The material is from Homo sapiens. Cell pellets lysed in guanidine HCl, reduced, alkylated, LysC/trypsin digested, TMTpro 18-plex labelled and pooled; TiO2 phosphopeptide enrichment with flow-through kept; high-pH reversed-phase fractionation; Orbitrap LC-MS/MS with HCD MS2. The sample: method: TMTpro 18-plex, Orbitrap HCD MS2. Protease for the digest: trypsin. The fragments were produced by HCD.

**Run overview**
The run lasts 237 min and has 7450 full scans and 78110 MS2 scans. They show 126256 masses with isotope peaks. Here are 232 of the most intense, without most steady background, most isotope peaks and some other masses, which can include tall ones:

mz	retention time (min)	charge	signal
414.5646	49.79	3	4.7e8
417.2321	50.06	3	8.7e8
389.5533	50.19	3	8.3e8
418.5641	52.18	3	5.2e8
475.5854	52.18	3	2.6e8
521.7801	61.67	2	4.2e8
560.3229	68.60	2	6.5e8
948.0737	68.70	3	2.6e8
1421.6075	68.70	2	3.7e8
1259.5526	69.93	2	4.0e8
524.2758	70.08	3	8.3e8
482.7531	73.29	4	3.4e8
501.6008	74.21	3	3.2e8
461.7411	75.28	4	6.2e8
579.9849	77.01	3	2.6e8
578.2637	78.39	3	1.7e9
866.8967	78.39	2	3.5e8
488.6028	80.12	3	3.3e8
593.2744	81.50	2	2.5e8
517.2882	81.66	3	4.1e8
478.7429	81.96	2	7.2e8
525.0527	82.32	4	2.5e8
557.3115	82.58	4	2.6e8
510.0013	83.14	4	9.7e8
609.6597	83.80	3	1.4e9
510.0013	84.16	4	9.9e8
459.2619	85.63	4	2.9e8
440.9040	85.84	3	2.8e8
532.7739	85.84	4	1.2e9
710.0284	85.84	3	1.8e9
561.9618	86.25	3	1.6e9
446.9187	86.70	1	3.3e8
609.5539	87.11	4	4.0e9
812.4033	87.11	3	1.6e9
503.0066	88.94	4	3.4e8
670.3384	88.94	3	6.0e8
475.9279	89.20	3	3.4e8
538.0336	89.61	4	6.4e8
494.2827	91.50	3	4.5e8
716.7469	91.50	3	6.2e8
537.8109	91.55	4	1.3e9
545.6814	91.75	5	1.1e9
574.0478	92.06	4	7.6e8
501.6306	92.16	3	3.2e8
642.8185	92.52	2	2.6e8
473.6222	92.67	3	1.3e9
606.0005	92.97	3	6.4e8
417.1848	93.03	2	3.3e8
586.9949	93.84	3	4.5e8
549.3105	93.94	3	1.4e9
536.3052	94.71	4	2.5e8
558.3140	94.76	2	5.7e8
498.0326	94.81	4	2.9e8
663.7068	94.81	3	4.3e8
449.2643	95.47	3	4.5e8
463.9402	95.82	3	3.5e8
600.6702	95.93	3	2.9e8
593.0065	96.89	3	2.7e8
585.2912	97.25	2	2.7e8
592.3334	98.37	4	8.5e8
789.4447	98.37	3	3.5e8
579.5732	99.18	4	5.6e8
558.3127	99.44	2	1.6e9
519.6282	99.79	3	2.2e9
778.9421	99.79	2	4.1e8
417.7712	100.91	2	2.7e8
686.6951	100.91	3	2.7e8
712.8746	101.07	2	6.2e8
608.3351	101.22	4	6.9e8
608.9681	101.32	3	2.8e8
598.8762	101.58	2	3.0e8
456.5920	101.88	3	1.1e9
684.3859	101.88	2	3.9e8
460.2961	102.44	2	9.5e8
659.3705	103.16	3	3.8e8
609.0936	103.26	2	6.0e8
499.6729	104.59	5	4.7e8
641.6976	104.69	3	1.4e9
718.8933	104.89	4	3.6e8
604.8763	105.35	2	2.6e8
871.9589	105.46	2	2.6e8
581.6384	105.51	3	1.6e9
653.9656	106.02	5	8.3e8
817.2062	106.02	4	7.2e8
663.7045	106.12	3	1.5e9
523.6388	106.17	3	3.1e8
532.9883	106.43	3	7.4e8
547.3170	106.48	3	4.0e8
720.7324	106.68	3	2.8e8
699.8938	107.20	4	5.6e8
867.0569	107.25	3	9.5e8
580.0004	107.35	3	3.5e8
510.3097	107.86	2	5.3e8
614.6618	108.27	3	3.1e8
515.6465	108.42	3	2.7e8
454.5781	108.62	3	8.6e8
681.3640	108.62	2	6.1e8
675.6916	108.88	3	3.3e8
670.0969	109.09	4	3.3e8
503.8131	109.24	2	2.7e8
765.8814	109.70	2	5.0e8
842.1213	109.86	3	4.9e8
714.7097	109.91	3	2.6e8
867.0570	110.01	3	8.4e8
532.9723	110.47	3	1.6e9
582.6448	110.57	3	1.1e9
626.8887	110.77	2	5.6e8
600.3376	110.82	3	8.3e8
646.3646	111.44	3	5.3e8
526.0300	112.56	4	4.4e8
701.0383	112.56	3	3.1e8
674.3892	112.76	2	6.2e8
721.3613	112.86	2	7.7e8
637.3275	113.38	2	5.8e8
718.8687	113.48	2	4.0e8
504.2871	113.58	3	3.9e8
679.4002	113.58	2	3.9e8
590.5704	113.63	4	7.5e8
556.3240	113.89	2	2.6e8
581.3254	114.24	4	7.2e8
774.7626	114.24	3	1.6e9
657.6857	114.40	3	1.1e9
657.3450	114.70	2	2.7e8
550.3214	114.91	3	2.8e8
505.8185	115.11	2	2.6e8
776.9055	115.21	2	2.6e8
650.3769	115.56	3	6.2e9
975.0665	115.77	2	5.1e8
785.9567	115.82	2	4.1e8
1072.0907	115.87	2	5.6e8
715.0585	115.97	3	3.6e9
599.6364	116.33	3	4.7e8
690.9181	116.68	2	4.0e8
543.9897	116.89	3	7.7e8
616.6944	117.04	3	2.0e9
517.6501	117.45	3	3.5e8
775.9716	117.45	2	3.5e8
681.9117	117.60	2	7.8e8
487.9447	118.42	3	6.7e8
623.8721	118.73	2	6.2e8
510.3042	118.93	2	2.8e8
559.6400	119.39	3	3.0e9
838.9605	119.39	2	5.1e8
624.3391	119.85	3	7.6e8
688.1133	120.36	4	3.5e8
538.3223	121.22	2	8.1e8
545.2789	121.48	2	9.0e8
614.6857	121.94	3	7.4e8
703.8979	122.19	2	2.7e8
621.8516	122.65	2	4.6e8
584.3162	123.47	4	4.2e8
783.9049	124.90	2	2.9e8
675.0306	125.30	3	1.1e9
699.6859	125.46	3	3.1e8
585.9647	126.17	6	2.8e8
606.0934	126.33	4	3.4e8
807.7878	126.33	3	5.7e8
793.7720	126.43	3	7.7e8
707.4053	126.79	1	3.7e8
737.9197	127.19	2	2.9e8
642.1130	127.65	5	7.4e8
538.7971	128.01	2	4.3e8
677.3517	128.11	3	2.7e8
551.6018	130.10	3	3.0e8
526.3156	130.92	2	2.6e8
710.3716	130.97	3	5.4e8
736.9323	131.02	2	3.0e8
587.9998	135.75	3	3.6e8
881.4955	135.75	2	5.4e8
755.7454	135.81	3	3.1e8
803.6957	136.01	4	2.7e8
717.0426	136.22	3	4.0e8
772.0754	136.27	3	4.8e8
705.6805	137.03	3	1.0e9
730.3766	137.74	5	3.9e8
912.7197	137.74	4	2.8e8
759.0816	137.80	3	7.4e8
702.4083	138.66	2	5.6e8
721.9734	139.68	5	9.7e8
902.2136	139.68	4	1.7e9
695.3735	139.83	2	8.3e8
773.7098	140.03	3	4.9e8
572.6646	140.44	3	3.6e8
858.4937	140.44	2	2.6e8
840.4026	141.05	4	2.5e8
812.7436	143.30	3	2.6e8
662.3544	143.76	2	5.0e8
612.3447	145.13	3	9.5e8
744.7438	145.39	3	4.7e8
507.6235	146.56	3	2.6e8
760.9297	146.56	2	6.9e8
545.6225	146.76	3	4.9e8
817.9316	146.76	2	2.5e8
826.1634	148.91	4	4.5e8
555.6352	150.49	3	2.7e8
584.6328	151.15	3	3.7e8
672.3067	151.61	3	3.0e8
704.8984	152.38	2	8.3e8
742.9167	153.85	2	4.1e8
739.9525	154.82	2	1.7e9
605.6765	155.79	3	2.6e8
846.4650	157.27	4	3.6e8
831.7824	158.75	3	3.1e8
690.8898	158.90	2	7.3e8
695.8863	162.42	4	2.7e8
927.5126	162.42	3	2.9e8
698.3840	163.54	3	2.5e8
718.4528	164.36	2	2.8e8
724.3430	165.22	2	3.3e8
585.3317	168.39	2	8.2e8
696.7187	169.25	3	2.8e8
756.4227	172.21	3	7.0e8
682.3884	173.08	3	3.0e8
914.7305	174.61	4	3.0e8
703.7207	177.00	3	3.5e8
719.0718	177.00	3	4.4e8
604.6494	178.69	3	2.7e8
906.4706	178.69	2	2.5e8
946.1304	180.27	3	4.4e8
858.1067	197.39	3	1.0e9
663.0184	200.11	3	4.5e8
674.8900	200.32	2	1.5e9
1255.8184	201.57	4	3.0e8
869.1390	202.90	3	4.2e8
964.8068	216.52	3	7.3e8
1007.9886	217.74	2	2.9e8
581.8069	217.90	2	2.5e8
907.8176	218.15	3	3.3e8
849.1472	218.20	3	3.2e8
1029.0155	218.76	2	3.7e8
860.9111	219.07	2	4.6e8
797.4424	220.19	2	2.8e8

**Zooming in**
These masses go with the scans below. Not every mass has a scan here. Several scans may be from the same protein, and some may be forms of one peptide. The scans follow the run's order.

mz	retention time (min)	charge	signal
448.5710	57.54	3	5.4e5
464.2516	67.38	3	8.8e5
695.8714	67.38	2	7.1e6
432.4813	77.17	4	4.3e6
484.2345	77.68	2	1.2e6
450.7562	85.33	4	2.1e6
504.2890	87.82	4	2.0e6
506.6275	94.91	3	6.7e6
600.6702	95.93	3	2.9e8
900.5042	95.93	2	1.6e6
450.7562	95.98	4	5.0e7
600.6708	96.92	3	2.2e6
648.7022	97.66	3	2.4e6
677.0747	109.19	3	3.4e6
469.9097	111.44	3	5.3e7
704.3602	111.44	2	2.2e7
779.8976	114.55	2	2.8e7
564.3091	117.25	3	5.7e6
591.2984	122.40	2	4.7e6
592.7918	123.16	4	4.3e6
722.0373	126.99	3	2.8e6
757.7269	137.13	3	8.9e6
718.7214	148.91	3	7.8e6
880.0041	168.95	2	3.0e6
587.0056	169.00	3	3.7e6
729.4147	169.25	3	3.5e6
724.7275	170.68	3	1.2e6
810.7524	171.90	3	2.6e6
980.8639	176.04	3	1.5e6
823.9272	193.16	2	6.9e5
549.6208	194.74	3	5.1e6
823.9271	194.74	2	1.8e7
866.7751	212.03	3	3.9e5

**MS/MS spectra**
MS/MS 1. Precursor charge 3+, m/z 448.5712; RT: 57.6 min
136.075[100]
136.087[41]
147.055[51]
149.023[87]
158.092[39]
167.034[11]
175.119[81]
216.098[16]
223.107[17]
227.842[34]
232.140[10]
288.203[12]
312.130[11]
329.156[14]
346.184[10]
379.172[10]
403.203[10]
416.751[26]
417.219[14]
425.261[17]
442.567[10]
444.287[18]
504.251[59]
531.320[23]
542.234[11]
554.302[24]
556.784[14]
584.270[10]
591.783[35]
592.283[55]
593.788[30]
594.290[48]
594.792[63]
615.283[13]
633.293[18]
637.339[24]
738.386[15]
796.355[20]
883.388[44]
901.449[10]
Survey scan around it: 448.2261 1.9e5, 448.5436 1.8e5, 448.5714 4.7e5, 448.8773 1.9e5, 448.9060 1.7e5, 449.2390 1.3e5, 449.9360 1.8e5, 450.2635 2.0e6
Assigned peaks: y1 +R at 175.119 | y2 +G at 232.140 | y3 +N at 346.184 | y4 +A at 417.219 | y5 +S at 504.251 | y6 +E at 633.293 | y7 +Y at 796.355 | y8 +S at 883.388 | b7(2+) at 556.784 | y1-17 at 158.092 | y3-17 at 329.156 | y6-18 at 615.283 | b2-17 at 531.320 | p-18(3+) at 442.567 | Y immonium at 136.075
Leading candidate: [+304.2071]-RSYESANGR
Conf.: 99%

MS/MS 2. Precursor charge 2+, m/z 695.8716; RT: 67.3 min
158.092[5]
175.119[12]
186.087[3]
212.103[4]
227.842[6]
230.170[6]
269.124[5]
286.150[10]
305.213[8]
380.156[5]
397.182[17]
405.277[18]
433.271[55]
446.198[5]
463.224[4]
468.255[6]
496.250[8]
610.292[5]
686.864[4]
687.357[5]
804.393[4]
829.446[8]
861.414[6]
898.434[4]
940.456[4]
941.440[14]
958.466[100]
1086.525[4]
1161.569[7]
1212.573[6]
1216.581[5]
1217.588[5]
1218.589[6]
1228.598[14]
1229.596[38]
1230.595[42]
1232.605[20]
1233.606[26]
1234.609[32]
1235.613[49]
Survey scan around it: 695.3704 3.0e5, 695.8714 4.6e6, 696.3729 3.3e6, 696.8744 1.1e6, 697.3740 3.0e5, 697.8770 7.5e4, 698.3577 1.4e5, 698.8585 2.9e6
Assigned peaks: y1 +R at 175.119 | y4 +NSS at 463.224 | y8 at 804.393 | y9 +G at 861.414 | y10 +P at 958.466 | b1 +[+304.2071]-Q at 433.271 | b6 at 829.446 | y1-17 at 158.092 | y4-17 at 446.198 | y10-18 at 940.456 | y10-17 at 941.440 | a1 at 405.277 | p-18(2+) at 686.864 | p-17(2+) at 687.357 | int. GQ at 186.087 | int. PGG at 212.103 | int. PGGG at 269.124 | int. PGGGQ at 397.182 | int. PGGGQV at 496.250 | cleaved tag at 305.213
Leading candidate: [+304.2071]-QPGGGQVNSSR
Conf.: 99%

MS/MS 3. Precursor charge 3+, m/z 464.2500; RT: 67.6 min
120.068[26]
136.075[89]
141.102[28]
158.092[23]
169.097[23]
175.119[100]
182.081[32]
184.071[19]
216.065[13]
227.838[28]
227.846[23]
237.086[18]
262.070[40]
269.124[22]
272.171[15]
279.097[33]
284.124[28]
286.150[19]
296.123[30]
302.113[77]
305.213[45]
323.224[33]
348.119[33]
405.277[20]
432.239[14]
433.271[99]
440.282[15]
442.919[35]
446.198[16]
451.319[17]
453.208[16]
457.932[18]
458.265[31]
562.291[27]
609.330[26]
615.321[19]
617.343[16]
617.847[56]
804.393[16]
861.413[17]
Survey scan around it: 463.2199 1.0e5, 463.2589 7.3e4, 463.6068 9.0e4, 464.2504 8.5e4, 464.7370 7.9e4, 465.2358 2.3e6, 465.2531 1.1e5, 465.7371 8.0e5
The same neutral mass as scan 2, at another charge and at about the same time. The peaks in common include scan 2's b1, y1, y8 and y9.
Assigned peaks: y1 +R at 175.119 | y5 at 562.291 | y8 +GGQ at 804.393 | y9 +G at 861.413 | b1 +[+304.2071]-Q at 433.271 | y1-17 at 158.092 | y4-17 at 446.198 | a1 at 405.277 | int. PGGG at 269.124 | cleaved tag at 305.213
Leading candidate: [+304.2071]-QPGGGQVNSSR
Conf.: 99%

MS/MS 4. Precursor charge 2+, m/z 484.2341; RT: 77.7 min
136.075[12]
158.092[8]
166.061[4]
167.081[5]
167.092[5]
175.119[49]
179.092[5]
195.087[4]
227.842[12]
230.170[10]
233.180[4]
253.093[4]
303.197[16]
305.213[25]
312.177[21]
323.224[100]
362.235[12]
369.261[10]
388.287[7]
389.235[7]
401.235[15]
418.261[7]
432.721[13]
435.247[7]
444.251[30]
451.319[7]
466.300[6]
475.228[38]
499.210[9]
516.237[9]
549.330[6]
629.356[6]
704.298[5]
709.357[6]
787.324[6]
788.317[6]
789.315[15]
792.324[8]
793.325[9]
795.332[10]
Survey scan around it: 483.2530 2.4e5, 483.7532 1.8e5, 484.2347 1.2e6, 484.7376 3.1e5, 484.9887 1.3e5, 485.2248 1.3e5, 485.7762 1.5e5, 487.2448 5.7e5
Assigned peaks: no assignments
Leading candidate: unidentified

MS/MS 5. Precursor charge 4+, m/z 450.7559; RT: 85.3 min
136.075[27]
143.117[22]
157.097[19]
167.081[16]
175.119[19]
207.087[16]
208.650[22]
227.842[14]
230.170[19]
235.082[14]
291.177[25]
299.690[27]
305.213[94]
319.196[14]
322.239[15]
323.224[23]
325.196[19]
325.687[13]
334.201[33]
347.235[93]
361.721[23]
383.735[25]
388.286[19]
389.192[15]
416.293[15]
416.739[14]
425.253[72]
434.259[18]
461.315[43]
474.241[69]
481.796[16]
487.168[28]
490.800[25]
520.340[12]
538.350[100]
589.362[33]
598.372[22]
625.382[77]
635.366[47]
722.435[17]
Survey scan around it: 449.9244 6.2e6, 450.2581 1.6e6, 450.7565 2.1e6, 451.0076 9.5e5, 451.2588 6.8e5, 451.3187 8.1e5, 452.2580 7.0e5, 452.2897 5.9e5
Assigned peaks: y2 +SK[+304.2071] at 538.350 | y3 +S at 625.382 | y4 +P at 722.435 | y4(2+) at 361.721 | b1 +[+304.2071]-R at 461.315 | b2 +H at 598.372 | b2(2+) at 299.690 | y2-18 at 520.340 | b2-17(2+) at 291.177 | b3-98(2+) at 334.201 | b4-98(2+) at 383.735 | b5-98(2+) at 434.259 | b5-18(2+) at 474.241 | b6-98(2+) at 490.800 | cleaved tag at 305.213
Leading candidate: [+304.2071]-RHS[+79.9663]VTLPSSK[+304.2071]
Conf.: 98%

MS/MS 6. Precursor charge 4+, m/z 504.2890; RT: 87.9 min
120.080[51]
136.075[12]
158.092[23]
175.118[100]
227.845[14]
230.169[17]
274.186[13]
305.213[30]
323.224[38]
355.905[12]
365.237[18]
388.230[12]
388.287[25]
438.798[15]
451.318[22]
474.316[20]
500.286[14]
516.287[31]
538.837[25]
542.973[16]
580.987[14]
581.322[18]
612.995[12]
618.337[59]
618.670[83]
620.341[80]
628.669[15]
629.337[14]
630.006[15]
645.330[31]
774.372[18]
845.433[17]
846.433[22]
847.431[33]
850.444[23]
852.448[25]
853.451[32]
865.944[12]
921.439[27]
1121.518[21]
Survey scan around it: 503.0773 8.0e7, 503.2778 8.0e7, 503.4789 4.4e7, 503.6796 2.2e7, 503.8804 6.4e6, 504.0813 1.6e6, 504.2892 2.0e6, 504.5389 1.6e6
Assigned peaks: y1 +R at 175.118 | y2 +V at 274.186 | y3 +N at 388.230 | y4 +Q at 516.287 | y5 +E at 645.330 | y6 +E at 774.372 | y7 +F at 921.439 | y9 +AE at 1121.518 | b4(3+) at 365.237 | b7(3+) +FEE at 500.286 | b8(3+) +Q at 542.973 | b9(3+) +N at 580.987 | y1-17 at 158.092 | b2-17(2+) at 438.798 | b3-17(2+) at 474.316 | b4-17(2+) at 538.837 | F immonium at 120.080 | cleaved tag at 305.213 | b9(3+)+i at 581.322
Leading candidate: [+304.2071]-RK[+304.2071]AEFEEQNVR
Conf.: 99%

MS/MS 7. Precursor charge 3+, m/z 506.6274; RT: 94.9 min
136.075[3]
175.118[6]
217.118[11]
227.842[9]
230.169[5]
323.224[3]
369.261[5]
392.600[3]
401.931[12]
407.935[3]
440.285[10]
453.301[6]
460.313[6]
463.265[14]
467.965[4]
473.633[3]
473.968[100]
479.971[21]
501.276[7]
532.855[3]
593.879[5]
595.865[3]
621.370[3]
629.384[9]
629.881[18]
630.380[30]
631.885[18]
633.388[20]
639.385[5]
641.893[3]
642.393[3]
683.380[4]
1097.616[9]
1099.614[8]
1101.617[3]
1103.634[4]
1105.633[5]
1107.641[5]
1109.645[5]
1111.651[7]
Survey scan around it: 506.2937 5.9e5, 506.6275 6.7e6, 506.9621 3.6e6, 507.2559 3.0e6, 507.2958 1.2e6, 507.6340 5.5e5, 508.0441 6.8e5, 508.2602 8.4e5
Assigned peaks: no assignments
Leading candidate: unassigned

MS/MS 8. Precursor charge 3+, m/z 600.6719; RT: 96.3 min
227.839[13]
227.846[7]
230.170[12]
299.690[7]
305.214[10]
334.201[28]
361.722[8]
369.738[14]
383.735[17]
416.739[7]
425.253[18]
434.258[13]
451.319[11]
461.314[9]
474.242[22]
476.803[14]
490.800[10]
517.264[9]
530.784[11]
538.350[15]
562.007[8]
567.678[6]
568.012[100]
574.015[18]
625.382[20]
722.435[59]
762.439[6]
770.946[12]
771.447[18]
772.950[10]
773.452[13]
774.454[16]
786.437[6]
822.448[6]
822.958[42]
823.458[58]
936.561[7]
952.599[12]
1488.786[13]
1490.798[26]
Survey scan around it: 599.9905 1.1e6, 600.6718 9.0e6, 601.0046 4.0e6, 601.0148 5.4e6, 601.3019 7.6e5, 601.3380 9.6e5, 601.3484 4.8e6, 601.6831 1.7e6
Same neutral mass as scan 5, at another charge, but 11 min later. Shared peaks include scan 5's b1, b2(2+), y2, y3, y4 and y4(2+).
Assigned peaks: y1 +K[+304.2071] at 451.319 | y2 +S at 538.350 | y3 +S at 625.382 | y4 +P at 722.435 | y4(2+) at 361.722 | y6 +TL at 936.561 | b1 +[+304.2071]-R at 461.314 | b2(2+) +H at 299.690 | b3-98(2+) at 334.201 | b4-98(2+) at 383.735 | b5-98(2+) at 434.258 | b5-18(2+) at 474.242 | b6-98(2+) at 490.800 | b6-18(2+) at 530.784 | p-98(3+) at 568.012 | cleaved tag at 305.214
Leading candidate: [+304.2071]-RHS[+79.9663]VTLPSSK[+304.2071]
Conf.: 99%

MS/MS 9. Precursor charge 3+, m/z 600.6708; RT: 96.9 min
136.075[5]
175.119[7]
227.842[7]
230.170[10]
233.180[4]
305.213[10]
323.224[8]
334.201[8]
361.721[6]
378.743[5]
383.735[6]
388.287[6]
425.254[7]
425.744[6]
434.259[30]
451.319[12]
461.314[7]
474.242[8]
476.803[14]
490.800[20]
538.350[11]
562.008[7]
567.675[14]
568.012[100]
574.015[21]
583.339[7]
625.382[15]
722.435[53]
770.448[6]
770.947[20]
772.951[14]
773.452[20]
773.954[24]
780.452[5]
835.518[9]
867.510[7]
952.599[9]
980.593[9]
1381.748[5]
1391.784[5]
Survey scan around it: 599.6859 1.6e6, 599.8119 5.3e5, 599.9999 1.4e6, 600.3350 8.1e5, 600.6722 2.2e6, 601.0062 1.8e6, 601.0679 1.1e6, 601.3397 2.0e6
Same precursor as scan 8. The peaks in common include that scan's b1, y1, y2, y3, y4 and y4(2+).
Assigned peaks: y1 +K[+304.2071] at 451.319 | y2 +S at 538.350 | y3 +S at 625.382 | y4 +P at 722.435 | y4(2+) at 361.721 | y5 +L at 835.518 | b1 +[+304.2071]-R at 461.314 | b3-98(2+) at 334.201 | b4-98(2+) at 383.735 | b5-98 at 867.510 | b5-98(2+) at 434.259 | b5-18(2+) at 474.242 | b6-98 at 980.593 | b6-98(2+) at 490.800 | p-98(3+) at 568.012 | cleaved tag at 305.213
Leading candidate: [+304.2071]-RHS[+79.9663]VTLPSSK[+304.2071]
Conf.: 99%

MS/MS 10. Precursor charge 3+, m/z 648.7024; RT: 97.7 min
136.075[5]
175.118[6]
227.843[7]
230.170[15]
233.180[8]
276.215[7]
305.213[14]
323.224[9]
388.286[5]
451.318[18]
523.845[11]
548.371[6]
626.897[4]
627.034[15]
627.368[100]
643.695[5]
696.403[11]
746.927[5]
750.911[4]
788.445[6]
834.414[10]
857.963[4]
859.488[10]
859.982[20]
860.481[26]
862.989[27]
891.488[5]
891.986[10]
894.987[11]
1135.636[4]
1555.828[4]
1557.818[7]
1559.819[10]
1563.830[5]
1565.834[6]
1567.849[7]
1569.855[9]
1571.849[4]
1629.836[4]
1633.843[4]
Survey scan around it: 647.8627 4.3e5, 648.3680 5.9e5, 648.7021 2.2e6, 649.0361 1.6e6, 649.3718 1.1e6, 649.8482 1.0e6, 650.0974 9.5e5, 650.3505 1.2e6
Assigned peaks: y1 +K[+304.2071] at 451.318 | y3(2+) +YK[+304.2071] at 523.845 | y6(2+) +TED at 696.403 | y7(2+) +T at 746.927 | b5-64 at 834.414 | p-64(3+) at 627.368 | Y immonium at 136.075 | cleaved tag at 305.213
Leading candidate: [+304.2071]-M[+15.9949]TTEDYK[+304.2071]K[+304.2071]
Conf.: 90%

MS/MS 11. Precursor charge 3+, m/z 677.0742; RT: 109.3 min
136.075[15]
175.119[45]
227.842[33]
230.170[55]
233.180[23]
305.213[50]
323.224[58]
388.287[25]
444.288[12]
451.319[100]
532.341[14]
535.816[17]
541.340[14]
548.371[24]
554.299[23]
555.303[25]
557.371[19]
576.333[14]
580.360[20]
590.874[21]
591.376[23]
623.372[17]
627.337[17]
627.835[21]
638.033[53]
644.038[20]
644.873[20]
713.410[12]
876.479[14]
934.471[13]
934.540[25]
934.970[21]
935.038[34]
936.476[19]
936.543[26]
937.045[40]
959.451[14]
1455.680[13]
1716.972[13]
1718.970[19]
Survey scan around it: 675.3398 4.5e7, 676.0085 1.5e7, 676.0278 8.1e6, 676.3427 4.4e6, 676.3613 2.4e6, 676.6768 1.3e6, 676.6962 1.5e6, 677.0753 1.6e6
Assigned peaks: y1 +K[+304.2071] at 451.319 | y2 +E at 580.360 | b2 +[+304.2071]-NL at 532.341 | cleaved tag at 305.213
Leading candidate: [+304.2071]-NLVK[+304.2071]EEQEK[+304.2071]
Conf.: 90%

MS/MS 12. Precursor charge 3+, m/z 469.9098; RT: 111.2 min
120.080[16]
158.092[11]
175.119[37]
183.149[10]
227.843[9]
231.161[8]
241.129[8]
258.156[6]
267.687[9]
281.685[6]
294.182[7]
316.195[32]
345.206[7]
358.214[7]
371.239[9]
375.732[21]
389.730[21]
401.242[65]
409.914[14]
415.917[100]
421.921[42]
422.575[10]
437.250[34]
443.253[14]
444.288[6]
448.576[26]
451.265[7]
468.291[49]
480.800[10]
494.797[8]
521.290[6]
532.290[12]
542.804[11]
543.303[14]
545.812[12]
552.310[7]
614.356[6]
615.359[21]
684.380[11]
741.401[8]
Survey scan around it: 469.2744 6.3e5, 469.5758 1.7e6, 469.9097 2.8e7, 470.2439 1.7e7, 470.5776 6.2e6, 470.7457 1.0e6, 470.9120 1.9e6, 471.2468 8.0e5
Assigned peaks: y1 +R at 175.119 | y4 +PLM[+15.9949] at 532.290 | b1(2+) +[+304.2071]-R at 231.161 | b2(2+) +T at 281.685 | y1-17 at 158.092 | y2-64 at 258.156 | y3-64 at 371.239 | y4-64 at 468.291 | y5-64 at 615.359 | b3-98(2+) at 316.195 | b4-98(2+) at 389.730 | b6-98(2+) at 494.797 | p-98(3+) at 437.250 | p-64(3+) at 448.576 | int. FPL at 358.214 | F immonium at 120.080
Leading candidate: [+304.2071]-RTS[+79.9663]FPLM[+15.9949]R
Conf.: 90%
Next best: [+304.2071]-RT[+79.9663]SFPLM[+15.9949]R (5%)

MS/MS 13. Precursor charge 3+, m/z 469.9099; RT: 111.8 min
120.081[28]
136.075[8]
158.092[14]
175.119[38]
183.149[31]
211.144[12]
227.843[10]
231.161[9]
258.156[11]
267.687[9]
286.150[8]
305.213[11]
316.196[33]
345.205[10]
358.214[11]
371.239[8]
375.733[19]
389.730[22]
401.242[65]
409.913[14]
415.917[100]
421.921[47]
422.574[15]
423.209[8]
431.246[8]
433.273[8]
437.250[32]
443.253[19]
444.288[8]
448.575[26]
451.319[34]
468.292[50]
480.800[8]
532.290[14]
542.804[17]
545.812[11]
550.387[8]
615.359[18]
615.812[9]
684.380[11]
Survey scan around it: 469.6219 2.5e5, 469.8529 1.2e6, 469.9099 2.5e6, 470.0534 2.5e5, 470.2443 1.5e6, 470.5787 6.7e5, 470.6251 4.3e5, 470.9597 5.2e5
The same precursor as scan 12. Recurring here: that scan's b1(2+), y1 and y4.
Assigned peaks: y1 +R at 175.119 | y4 +PLM[+15.9949] at 532.290 | b1(2+) +[+304.2071]-R at 231.161 | y1-17 at 158.092 | y2-64 at 258.156 | y3-64 at 371.239 | y4-64 at 468.292 | y5-64 at 615.359 | b3-98(2+) at 316.196 | b4-98(2+) at 389.730 | p-98(3+) at 437.250 | p-64(3+) at 448.575 | int. FPL at 358.214 | F immonium at 120.081 | cleaved tag at 305.213
Leading candidate: [+304.2071]-RTS[+79.9663]FPLM[+15.9949]R
Conf.: 80%
Next best: [+304.2071]-RT[+79.9663]SFPLM[+15.9949]R (20%)

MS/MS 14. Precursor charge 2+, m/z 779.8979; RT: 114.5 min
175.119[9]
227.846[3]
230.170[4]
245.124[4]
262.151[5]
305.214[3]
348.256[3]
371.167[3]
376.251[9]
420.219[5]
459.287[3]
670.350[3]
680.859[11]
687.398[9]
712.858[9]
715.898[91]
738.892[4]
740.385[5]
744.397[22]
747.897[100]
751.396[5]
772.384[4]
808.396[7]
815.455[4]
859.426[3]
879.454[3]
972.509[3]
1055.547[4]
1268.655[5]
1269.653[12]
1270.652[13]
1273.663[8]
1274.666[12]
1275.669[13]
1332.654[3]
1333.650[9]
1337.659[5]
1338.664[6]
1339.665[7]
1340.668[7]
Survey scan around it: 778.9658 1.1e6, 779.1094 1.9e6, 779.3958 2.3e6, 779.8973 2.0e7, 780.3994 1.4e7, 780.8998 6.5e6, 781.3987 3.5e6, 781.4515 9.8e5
Assigned peaks: y1 +R at 175.119 | y2 +S at 262.151 | y4 +GT at 420.219 | y7 +QLM[+15.9949] at 808.396 | b1 +[+304.2071]-A at 376.251 | b4 +M[+15.9949]LD at 751.396 | b5 +Q at 879.454 | y2-17 at 245.124 | y7-64 at 744.397 | y8-64 at 859.426 | y9-64 at 972.509 | b2-64 at 459.287 | b4-64 at 687.398 | b5-64 at 815.455 | a1 at 348.256 | p-64(2+) at 747.897 | cleaved tag at 305.214
Leading candidate: [+304.2071]-AM[+15.9949]LDQLM[+15.9949]GTSR
Conf.: 90%

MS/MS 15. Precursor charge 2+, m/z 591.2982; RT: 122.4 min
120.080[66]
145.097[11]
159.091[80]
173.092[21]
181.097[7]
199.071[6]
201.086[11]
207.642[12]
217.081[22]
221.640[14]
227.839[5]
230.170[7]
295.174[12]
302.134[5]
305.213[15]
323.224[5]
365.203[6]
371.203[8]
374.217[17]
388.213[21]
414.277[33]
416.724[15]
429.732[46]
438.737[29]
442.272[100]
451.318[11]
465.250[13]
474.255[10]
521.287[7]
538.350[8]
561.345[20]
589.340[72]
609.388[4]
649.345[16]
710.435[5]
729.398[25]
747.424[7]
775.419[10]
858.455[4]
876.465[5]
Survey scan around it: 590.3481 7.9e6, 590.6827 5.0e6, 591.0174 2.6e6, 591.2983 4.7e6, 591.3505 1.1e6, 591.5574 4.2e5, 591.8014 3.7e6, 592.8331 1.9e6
Assigned peaks: b1 +[+304.2071]-H at 442.272 | b2 +F at 589.340 | b3 +W at 775.419 | b4 +T at 876.465 | b4(2+) at 438.737 | b5(2+) +A at 474.255 | y2-18 at 217.081 | b4-18 at 858.455 | b4-18(2+) at 429.732 | b5-18(2+) at 465.250 | a1 at 414.277 | a2 at 561.345 | a3 at 747.424 | int. TA-28 at 145.097 | int. TA at 173.092 | int. AE at 201.086 | int. TAE at 302.134 | F immonium at 120.080 | W immonium at 159.091 | cleaved tag at 305.213
Leading candidate: [+304.2071]-HFWTAES
Conf.: 90%

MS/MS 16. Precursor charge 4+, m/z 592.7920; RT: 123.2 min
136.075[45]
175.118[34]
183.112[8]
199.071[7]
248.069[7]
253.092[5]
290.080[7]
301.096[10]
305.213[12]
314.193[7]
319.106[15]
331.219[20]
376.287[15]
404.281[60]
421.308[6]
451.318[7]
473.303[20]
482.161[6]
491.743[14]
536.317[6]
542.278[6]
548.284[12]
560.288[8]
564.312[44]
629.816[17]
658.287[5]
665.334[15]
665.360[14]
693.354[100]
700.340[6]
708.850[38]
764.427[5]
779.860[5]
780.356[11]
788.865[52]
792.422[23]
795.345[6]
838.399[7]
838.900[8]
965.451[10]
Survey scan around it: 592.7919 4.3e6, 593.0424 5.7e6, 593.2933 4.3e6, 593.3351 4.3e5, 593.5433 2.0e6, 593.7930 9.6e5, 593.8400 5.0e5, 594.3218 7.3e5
Assigned peaks: y1 +R at 175.118 | y2 +R at 331.219 | y4 +ND at 560.288 | y8(2+) at 491.743 | y9(2+) +L at 548.284 | y10(2+) +Y at 629.816 | y11(2+) +A at 665.334 | y12(2+) +S at 708.850 | y13(2+) +C[+57.0215] at 788.865 | y14(2+) +V at 838.399 | b1 +[+304.2071]-V at 404.281 | b2 +C[+57.0215] at 564.312 | b3 +E at 693.354 | b4 +V at 792.422 | y2-17 at 314.193 | y4-18 at 542.278 | y5-17 at 658.287 | y6-17 at 795.345 | y8-17 at 965.451 | y12-17(2+) at 700.340 | y13-18(2+) at 779.860 | y13-17(2+) at 780.356 | a1 at 376.287 | a2 at 536.317 | a3 at 665.360 | a4 at 764.427 | int. C[+57.0215]S at 248.069 | int. HD at 253.092 | int. C[+57.0215]E at 290.080 | int. C[+57.0215]SA-18 at 301.096 | int. C[+57.0215]SA at 319.106 | int. HDND at 482.161 | Y immonium at 136.075 | cleaved tag at 305.213 | y14(2+)+i at 838.900
Leading candidate: [+304.2071]-VC[+57.0215]EVC[+57.0215]SAYLGLHDNDRR
Conf.: 99%

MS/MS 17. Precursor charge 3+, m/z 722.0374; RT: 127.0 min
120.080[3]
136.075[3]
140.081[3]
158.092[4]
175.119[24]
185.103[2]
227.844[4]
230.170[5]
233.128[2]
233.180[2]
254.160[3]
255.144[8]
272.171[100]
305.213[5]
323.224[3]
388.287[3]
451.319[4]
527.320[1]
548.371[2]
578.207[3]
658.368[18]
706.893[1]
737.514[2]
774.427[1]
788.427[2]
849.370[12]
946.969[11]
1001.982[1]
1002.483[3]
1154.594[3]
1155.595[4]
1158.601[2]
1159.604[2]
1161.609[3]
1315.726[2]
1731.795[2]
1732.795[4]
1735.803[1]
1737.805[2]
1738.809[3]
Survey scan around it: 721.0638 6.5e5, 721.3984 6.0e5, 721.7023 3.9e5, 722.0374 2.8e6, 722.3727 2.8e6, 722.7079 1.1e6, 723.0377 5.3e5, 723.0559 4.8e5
Assigned peaks: y1 +R at 175.119 | y2 +P at 272.171 | y7 at 849.370 | b1 +[+304.2071]-K[+304.2071] at 737.514 | b4(2+) +VGC[+57.0215] at 527.320 | b6 +FD at 1315.726 | b6(2+) at 658.368 | b7(2+) +P at 706.893 | b8(2+) +Y at 788.427 | b11(2+) +SDD at 946.969 | y1-17 at 158.092 | y2-18 at 254.160 | y2-17 at 255.144 | int. PYSDD at 578.207 | F immonium at 120.080 | Y immonium at 136.075 | cleaved tag at 305.213
Leading candidate: [+304.2071]-K[+304.2071]VGC[+57.0215]FDPYSDDPR
Conf.: 99%

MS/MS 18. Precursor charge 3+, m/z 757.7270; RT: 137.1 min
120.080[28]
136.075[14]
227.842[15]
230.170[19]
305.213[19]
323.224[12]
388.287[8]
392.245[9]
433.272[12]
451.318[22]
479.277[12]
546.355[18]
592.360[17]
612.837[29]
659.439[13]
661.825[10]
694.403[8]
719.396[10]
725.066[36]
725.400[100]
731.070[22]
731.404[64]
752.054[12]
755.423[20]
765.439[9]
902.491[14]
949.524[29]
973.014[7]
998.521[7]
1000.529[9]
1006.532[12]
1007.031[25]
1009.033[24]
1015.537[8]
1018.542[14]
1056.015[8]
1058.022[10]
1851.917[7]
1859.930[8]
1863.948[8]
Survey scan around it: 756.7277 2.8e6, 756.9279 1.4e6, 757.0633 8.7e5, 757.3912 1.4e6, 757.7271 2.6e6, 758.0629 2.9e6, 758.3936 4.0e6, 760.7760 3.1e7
Assigned peaks: y1 +K[+304.2071] at 451.318 | y3 +NE at 694.403 | y4 +A at 765.439 | y6 +PS at 949.524 | b1 +[+304.2071]-S at 392.245 | b2 +S at 479.277 | b3 +L at 592.360 | b4 +Y at 755.423 | b5 +F at 902.491 | b8(2+) +PRS[+79.9663] at 661.825 | y7-98 at 1018.542 | b8-98(2+) at 612.837 | p-98(3+) at 725.066 | p-17(3+) at 752.054 | F immonium at 120.080 | Y immonium at 136.075 | cleaved tag at 305.213
Leading candidate: [+304.2071]-SSLYFPRS[+79.9663]PSANEK[+304.2071]
Conf.: 99%

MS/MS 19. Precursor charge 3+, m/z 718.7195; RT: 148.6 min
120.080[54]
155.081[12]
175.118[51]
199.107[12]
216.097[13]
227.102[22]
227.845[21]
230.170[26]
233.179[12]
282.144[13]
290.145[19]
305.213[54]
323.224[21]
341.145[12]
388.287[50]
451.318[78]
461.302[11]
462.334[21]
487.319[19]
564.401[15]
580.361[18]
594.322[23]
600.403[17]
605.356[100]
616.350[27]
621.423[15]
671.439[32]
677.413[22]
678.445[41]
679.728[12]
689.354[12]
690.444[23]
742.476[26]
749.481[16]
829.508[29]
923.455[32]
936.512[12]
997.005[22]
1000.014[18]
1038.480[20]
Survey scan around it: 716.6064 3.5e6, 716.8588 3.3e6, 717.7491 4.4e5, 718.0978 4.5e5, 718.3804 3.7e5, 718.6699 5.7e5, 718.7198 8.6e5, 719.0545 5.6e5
Assigned peaks: y1 +R at 175.118 | y6 at 689.354 | y8 +SF at 923.455 | y9 +D at 1038.480 | b9(2+) at 616.350 | F immonium at 120.080 | cleaved tag at 305.213
Leading candidate: [+304.2071]-RVGTEGLVDSFSQGLER
Conf.: 90%

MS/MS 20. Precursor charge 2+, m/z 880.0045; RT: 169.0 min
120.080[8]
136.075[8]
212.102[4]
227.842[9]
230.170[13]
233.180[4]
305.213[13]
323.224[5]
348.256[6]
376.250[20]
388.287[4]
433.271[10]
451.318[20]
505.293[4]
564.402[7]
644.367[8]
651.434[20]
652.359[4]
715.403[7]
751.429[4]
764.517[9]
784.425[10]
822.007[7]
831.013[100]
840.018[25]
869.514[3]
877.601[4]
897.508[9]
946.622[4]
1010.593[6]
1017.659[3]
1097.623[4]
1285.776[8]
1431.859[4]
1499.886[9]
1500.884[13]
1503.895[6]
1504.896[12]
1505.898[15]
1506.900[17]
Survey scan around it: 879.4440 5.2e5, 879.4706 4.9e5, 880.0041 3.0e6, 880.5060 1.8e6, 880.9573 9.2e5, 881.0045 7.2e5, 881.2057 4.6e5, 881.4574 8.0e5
Assigned peaks: y1 +K[+304.2071] at 451.318 | y2 +L at 564.402 | y3 +S at 651.434 | y4 +I at 764.517 | y5 +I at 877.601 | b1 +[+304.2071]-A at 376.250 | b2 +G at 433.271 | b4 +PN at 644.367 | b5 +A at 715.403 | y6-98 at 946.622 | y7-98 at 1017.659 | y10-98 at 1285.776 | b6-98 at 784.425 | b7-98 at 897.508 | b8-98 at 1010.593 | b9-98 at 1097.623 | a1 at 348.256 | p-98(2+) at 831.013 | int. PN at 212.102 | cleaved tag at 305.213
Leading candidate: [+304.2071]-AGPNAS[+79.9663]IISLK[+304.2071]
Conf.: 99%

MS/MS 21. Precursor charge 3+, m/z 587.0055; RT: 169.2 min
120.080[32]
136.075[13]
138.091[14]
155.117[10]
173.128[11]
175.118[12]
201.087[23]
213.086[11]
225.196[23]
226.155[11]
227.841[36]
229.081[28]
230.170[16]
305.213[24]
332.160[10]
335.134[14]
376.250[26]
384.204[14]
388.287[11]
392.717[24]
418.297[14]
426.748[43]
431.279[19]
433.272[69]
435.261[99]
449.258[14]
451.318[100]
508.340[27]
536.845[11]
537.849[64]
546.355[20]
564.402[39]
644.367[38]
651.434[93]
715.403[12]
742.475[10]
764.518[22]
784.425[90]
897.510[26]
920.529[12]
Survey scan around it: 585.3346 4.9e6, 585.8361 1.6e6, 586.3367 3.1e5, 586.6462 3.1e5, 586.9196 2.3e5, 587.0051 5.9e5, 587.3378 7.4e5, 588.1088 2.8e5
Same neutral mass as scan 20, in a different charge state and at about the same time. The peaks in common include that scan's b1, b2, b4, b5, y1, y2, y3 and y4.
Assigned peaks: y1 +K[+304.2071] at 451.318 | y2 +L at 564.402 | y3 +S at 651.434 | y4 +I at 764.518 | b1 +[+304.2071]-A at 376.250 | b2 +G at 433.272 | b4 +PN at 644.367 | b5 +A at 715.403 | b6-98 at 784.425 | b7-98 at 897.510 | cleaved tag at 305.213
Leading candidate: [+304.2071]-AGPNAS[+79.9663]IISLK[+304.2071]
Conf.: 99%

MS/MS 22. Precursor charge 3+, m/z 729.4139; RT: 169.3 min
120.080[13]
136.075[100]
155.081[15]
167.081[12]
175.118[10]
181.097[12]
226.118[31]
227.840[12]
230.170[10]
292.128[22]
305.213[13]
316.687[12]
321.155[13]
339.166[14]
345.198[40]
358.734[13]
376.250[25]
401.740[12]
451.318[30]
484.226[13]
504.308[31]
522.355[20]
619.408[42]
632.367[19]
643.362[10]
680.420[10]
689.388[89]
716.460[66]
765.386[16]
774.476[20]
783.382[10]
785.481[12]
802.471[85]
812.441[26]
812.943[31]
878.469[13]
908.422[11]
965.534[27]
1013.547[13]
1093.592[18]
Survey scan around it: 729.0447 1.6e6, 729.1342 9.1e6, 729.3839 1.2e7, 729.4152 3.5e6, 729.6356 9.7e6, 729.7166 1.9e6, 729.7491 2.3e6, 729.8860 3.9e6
Assigned peaks: y1 +K[+304.2071] at 451.318 | y5 at 965.534 | b4 at 783.382 | b4-18 at 765.386 | b5-18 at 878.469 | F immonium at 120.080 | cleaved tag at 305.213
Leading candidate: [+304.2071]-DFTDLIVINEDRK[+304.2071]
Conf.: 90%

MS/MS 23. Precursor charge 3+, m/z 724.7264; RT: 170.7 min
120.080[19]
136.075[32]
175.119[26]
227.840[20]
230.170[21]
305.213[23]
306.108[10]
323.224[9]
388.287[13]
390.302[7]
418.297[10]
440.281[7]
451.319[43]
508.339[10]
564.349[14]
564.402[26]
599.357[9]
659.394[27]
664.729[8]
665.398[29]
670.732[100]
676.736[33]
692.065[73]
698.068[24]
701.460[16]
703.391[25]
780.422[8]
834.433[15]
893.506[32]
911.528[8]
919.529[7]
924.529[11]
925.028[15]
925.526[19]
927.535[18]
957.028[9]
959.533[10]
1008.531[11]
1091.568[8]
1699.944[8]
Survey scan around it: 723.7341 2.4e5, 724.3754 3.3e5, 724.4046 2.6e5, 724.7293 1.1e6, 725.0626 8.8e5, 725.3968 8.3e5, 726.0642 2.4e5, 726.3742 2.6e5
Assigned peaks: y1 +R at 175.119 | y4 +YII at 564.349 | y6 +SE at 780.422 | y7 +L at 893.506 | y8 +D at 1008.531 | b1 +[+304.2071]-L at 418.297 | y9-64 at 1091.568 | a1 at 390.302 | p-98(3+) at 692.065 | p-64(3+) at 703.391 | Y immonium at 136.075 | cleaved tag at 305.213
Leading candidate: [+304.2071]-LK[+304.2071]S[+79.9663]M[+15.9949]DLSEYIIR
Conf.: 99%

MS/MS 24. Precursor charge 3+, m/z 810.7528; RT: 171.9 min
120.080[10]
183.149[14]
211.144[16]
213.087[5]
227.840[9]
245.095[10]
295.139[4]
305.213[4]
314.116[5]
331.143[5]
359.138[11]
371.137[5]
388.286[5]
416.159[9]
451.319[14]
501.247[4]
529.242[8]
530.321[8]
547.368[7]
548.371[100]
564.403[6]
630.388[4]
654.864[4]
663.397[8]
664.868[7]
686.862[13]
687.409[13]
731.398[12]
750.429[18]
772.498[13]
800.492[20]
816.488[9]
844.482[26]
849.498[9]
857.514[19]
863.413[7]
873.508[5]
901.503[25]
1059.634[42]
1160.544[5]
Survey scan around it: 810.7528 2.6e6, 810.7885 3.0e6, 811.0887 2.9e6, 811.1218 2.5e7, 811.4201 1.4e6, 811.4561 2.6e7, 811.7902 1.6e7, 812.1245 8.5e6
Assigned peaks: y1 +K[+304.2071] at 451.319 | y2 +L at 564.403 | b7 at 863.413 | b10 +APE at 1160.544 | y2-17 at 547.368 | F immonium at 120.080 | cleaved tag at 305.213
Leading candidate: [+42.0106]-AFPHRPDAPELPDFSM[+15.9949]LK[+304.2071]
Conf.: 60%

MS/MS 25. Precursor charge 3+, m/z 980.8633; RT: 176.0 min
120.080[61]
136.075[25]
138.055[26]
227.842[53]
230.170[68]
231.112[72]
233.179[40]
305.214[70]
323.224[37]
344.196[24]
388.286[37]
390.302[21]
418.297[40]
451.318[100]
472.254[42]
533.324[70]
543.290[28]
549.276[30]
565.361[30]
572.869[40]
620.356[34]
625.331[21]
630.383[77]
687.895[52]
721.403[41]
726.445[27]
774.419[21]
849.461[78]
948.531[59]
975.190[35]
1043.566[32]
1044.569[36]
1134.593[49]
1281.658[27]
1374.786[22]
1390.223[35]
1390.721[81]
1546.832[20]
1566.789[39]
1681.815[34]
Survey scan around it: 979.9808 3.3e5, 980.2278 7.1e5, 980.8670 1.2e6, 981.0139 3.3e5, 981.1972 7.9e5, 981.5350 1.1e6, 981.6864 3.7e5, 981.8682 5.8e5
Assigned peaks: y1 +K[+304.2071] at 451.318 | y2 +N at 565.361 | y4(2+) +K[+304.2071]F at 572.869 | y5(2+) +D at 630.383 | y6 +N[+0.9840] at 1374.786 | y6(2+) at 687.895 | y8 +GD at 1546.832 | b1 +[+304.2071]-L at 418.297 | b2 +D at 533.324 | b3 +S at 620.356 | b4 +T at 721.403 | b5 +Q at 849.461 | b6 +V at 948.531 | b8 +GE at 1134.593 | b9 +F at 1281.658 | b12 +LGD at 1566.789 | b13 +N[+0.9840] at 1681.815 | a1 at 390.302 | p-17(3+) at 975.190 | F immonium at 120.080 | cleaved tag at 305.214
Leading candidate: [+304.2071]-LDSTQVGEFLGDN[+0.9840]DK[+304.2071]FNK[+304.2071]
Conf.: 99%

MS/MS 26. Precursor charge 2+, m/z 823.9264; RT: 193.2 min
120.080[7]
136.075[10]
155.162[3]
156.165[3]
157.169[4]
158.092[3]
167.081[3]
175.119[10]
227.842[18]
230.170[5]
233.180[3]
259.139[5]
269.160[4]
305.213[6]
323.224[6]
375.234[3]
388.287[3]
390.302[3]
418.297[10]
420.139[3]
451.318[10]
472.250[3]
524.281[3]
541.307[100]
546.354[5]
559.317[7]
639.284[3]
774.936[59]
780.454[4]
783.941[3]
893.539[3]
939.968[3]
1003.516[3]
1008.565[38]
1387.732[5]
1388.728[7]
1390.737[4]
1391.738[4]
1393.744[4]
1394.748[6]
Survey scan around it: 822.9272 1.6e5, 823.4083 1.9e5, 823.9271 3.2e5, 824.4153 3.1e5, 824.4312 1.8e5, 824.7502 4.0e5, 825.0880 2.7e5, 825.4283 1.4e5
Assigned peaks: y1 +R at 175.119 | y3 +VT at 375.234 | y5 +PS[+79.9663] at 639.284 | b1 +[+304.2071]-L at 418.297 | b2 +Q at 546.354 | b4 +SF at 780.454 | b5 +L at 893.539 | b6 +D at 1008.565 | y1-17 at 158.092 | y2-17 at 259.139 | y5-98 at 541.307 | y9-98 at 1003.516 | a1 at 390.302 | p-98(2+) at 774.936 | F immonium at 120.080 | cleaved tag at 305.213
Leading candidate: [+304.2071]-LQSFLDPS[+79.9663]VTR
Conf.: 99%

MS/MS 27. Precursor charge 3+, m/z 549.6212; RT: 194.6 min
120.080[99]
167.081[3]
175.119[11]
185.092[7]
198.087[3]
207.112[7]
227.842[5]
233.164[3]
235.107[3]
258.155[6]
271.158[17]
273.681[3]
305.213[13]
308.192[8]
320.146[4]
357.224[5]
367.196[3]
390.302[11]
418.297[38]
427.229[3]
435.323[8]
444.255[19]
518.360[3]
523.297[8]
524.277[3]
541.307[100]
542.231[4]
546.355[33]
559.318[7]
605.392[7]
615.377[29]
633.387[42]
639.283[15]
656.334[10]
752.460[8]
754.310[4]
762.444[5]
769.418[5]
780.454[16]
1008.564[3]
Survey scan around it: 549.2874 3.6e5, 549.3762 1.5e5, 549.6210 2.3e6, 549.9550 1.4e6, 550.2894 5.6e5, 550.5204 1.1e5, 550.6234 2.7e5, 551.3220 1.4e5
The same neutral mass as scan 26, at another charge. A modification may sit on another residue here, which would move the fragments between the two sites. Recurring here: scan 26's b1, b2, b4, b6, y1 and y5.
Assigned peaks: y1 +R at 175.119 | y4 +SVT[+79.9663] at 542.231 | y5 +P at 639.283 | y5(2+) at 320.146 | y6 +D at 754.310 | b1 +[+304.2071]-L at 418.297 | b2 +Q at 546.355 | b3 +S at 633.387 | b4 +F at 780.454 | b6 +LD at 1008.564 | y2-98 at 258.155 | y3-98 at 357.224 | y4-98 at 444.255 | y5-98 at 541.307 | y5-98(2+) at 271.158 | y6-98 at 656.334 | y7-98 at 769.418 | b3-18 at 615.377 | b4-18 at 762.444 | a1 at 390.302 | a2 at 518.360 | a3 at 605.392 | a4 at 752.460 | int. PS-18 at 167.081 | int. PS at 185.092 | int. SF-28 at 207.112 | int. SF at 235.107 | F immonium at 120.080 | cleaved tag at 305.213
Leading candidate: [+304.2071]-LQSFLDPSVT[+79.9663]R
Conf.: 95%

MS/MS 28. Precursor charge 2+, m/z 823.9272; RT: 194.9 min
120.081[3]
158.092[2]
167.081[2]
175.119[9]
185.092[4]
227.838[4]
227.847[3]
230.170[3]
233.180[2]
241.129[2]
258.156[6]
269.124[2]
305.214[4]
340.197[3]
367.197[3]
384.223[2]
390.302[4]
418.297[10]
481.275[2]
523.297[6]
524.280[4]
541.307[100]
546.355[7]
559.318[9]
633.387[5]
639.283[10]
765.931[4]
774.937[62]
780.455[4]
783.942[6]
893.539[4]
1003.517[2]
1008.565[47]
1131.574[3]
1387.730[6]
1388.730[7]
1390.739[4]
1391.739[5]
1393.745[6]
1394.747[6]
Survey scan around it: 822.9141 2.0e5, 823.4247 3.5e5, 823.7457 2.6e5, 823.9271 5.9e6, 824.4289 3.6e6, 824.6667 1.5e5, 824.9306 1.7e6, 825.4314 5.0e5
Same precursor as scan 26, but 2 min later. A modification may sit on another residue here, which would move the fragments between the two sites. The peaks in common include that scan's b1, b2, b4, b5, b6, y1 and y5.
Assigned peaks: y1 +R at 175.119 | y5 at 639.283 | b1 +[+304.2071]-L at 418.297 | b2 +Q at 546.355 | b3 +S at 633.387 | b4 +F at 780.455 | b5 +L at 893.539 | b6 +D at 1008.565 | y1-17 at 158.092 | y2-98 at 258.156 | y5-98 at 541.307 | y9-98 at 1003.517 | y10-98 at 1131.574 | a1 at 390.302 | p-98(2+) at 774.937 | int. PS-18 at 167.081 | int. PS at 185.092 | F immonium at 120.081 | cleaved tag at 305.214
Leading candidate: [+304.2071]-LQSFLDPSVT[+79.9663]R
Conf.: 85%
Next best: [+304.2071]-LQSFLDPS[+79.9663]VTR (15%)

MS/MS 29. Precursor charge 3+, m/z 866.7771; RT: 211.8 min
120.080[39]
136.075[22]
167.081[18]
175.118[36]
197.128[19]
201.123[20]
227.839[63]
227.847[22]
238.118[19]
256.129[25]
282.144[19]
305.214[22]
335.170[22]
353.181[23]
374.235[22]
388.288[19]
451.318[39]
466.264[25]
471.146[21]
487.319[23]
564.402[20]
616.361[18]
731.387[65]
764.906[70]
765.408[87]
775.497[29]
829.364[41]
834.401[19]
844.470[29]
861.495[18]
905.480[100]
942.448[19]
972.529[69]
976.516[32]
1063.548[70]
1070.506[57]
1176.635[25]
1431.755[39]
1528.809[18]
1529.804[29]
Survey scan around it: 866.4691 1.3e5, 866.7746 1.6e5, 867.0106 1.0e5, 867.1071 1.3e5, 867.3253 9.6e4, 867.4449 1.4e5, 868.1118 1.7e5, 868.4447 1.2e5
Assigned peaks: y1 +R at 175.118 | y8 at 905.480 | y9 +A at 976.516 | y10 +S at 1063.548 | y11 +L at 1176.635 | y14 +PSA at 1431.755 | y15 +P at 1528.809 | y15(2+) at 764.906 | b4 at 829.364 | b5 +L at 942.448 | b6 +Q at 1070.506 | b2-98 at 487.319 | b3-98 at 616.361 | b4-98 at 731.387 | b5-98 at 844.470 | b6-98 at 972.529 | int. LS at 201.123 | int. PSA-18 at 238.118 | int. PSA at 256.129 | int. PPS at 282.144 | int. PPSA at 353.181 | int. PPSAL at 466.264 | F immonium at 120.080 | cleaved tag at 305.214 | y15(2+)+i at 765.408 | y15+i at 1529.804
Leading candidate: [+304.2071]-S[+79.9663]IEDLQPPSALSAPFTNSLAR
Conf.: 99%

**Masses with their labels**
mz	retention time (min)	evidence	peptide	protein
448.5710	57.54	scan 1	[+304.2071]-RSYESANGR	LUC7L2
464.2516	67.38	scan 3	[+304.2071]-QPGGGQVNSSR	ZFP36L1
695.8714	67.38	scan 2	[+304.2071]-QPGGGQVNSSR	ZFP36L1
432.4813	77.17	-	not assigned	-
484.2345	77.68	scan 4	not assigned	-
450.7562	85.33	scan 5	[+304.2071]-RHS[+79.9663]VTLPSSK[+304.2071]	ZFP36L1
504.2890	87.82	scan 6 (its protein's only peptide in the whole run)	[+304.2071]-RK[+304.2071]AEFEEQNVR	CGGBP1 (rests on one peptide)
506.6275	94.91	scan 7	not assigned	-
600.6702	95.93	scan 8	[+304.2071]-RHS[+79.9663]VTLPSSK[+304.2071]	ZFP36L1
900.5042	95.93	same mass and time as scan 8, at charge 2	[+304.2071]-RHS[+79.9663]VTLPSSK[+304.2071]	ZFP36L1
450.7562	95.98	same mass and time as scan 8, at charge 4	[+304.2071]-RHS[+79.9663]VTLPSSK[+304.2071]	ZFP36L1
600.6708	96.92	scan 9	[+304.2071]-RHS[+79.9663]VTLPSSK[+304.2071]	ZFP36L1
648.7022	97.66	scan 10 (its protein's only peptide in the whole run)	[+304.2071]-M[+15.9949]TTEDYK[+304.2071]K[+304.2071]	ZNF185 (rests on one peptide)
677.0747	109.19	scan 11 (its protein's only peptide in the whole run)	[+304.2071]-NLVK[+304.2071]EEQEK[+304.2071]	GGA2 (rests on one peptide)
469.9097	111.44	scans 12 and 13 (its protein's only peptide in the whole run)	[+304.2071]-RTS[+79.9663]FPLM[+15.9949]R (site uncertain)	SUCO (rests on one peptide)
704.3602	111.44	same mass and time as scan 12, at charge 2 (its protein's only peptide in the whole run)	[+304.2071]-RTS[+79.9663]FPLM[+15.9949]R (site uncertain)	SUCO (rests on one peptide)
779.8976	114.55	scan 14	[+304.2071]-AM[+15.9949]LDQLM[+15.9949]GTSR	LUC7L2
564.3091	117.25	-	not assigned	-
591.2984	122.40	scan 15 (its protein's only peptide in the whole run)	[+304.2071]-HFWTAES	UBAP2L (rests on one peptide)
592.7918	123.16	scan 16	[+304.2071]-VC[+57.0215]EVC[+57.0215]SAYLGLHDNDRR	LUC7L2 (or a close relative)
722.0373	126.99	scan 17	[+304.2071]-K[+304.2071]VGC[+57.0215]FDPYSDDPR	LLGL1
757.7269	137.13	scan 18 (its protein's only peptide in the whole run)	[+304.2071]-SSLYFPRS[+79.9663]PSANEK[+304.2071]	FCHSD2 (rests on one peptide)
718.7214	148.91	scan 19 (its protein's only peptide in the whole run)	[+304.2071]-RVGTEGLVDSFSQGLER	PPP6R2 (rests on one peptide)
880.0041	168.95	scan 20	[+304.2071]-AGPNAS[+79.9663]IISLK[+304.2071]	NAT10
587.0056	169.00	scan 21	[+304.2071]-AGPNAS[+79.9663]IISLK[+304.2071]	NAT10
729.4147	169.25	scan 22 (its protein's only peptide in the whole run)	[+304.2071]-DFTDLIVINEDRK[+304.2071]	RPF1 (rests on one peptide)
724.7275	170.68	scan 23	[+304.2071]-LK[+304.2071]S[+79.9663]M[+15.9949]DLSEYIIR	NAT10
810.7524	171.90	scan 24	[+42.0106]-AFPHRPDAPELPDFSM[+15.9949]LK[+304.2071] (uncertain)	VPS33B, if the peptide is right
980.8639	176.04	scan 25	[+304.2071]-LDSTQVGEFLGDN[+0.9840]DK[+304.2071]FNK[+304.2071]	ARFGEF1
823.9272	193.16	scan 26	[+304.2071]-LQSFLDPS[+79.9663]VTR	FMNL3
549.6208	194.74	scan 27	[+304.2071]-LQSFLDPSVT[+79.9663]R	FMNL3
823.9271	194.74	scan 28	[+304.2071]-LQSFLDPSVT[+79.9663]R (site uncertain)	FMNL3
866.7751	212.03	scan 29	[+304.2071]-S[+79.9663]IEDLQPPSALSAPFTNSLAR	FMNL3

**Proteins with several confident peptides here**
- Scans 1, 14 and 16: 3 peptides of Putative RNA-binding protein Luc7-like 2 (LUC7L2, Q9Y383). These scans cover residues 9-19, 189-205 and 369-377 of its 392 residues. 1 of the peptides could also come from a close relative.
- Scans 2, 3, 5, 8 and 9: 2 peptides of mRNA decay activator protein ZFP36L1 (ZFP36L1, Q07352). These scans cover residues 52-61 and 104-114 of its 338 residues.
- Scans 20, 21 and 23: 2 peptides of RNA cytidine acetyltransferase (NAT10, Q9H0A0). These scans cover residues 955-966 and 979-989 of its 1025 residues.
- Scans 26, 27, 28 and 29: 2 peptides of Formin-like protein 3 (FMNL3, Q8IVF7). These scans cover residues 86-96 and 174-194 of its 1028 residues.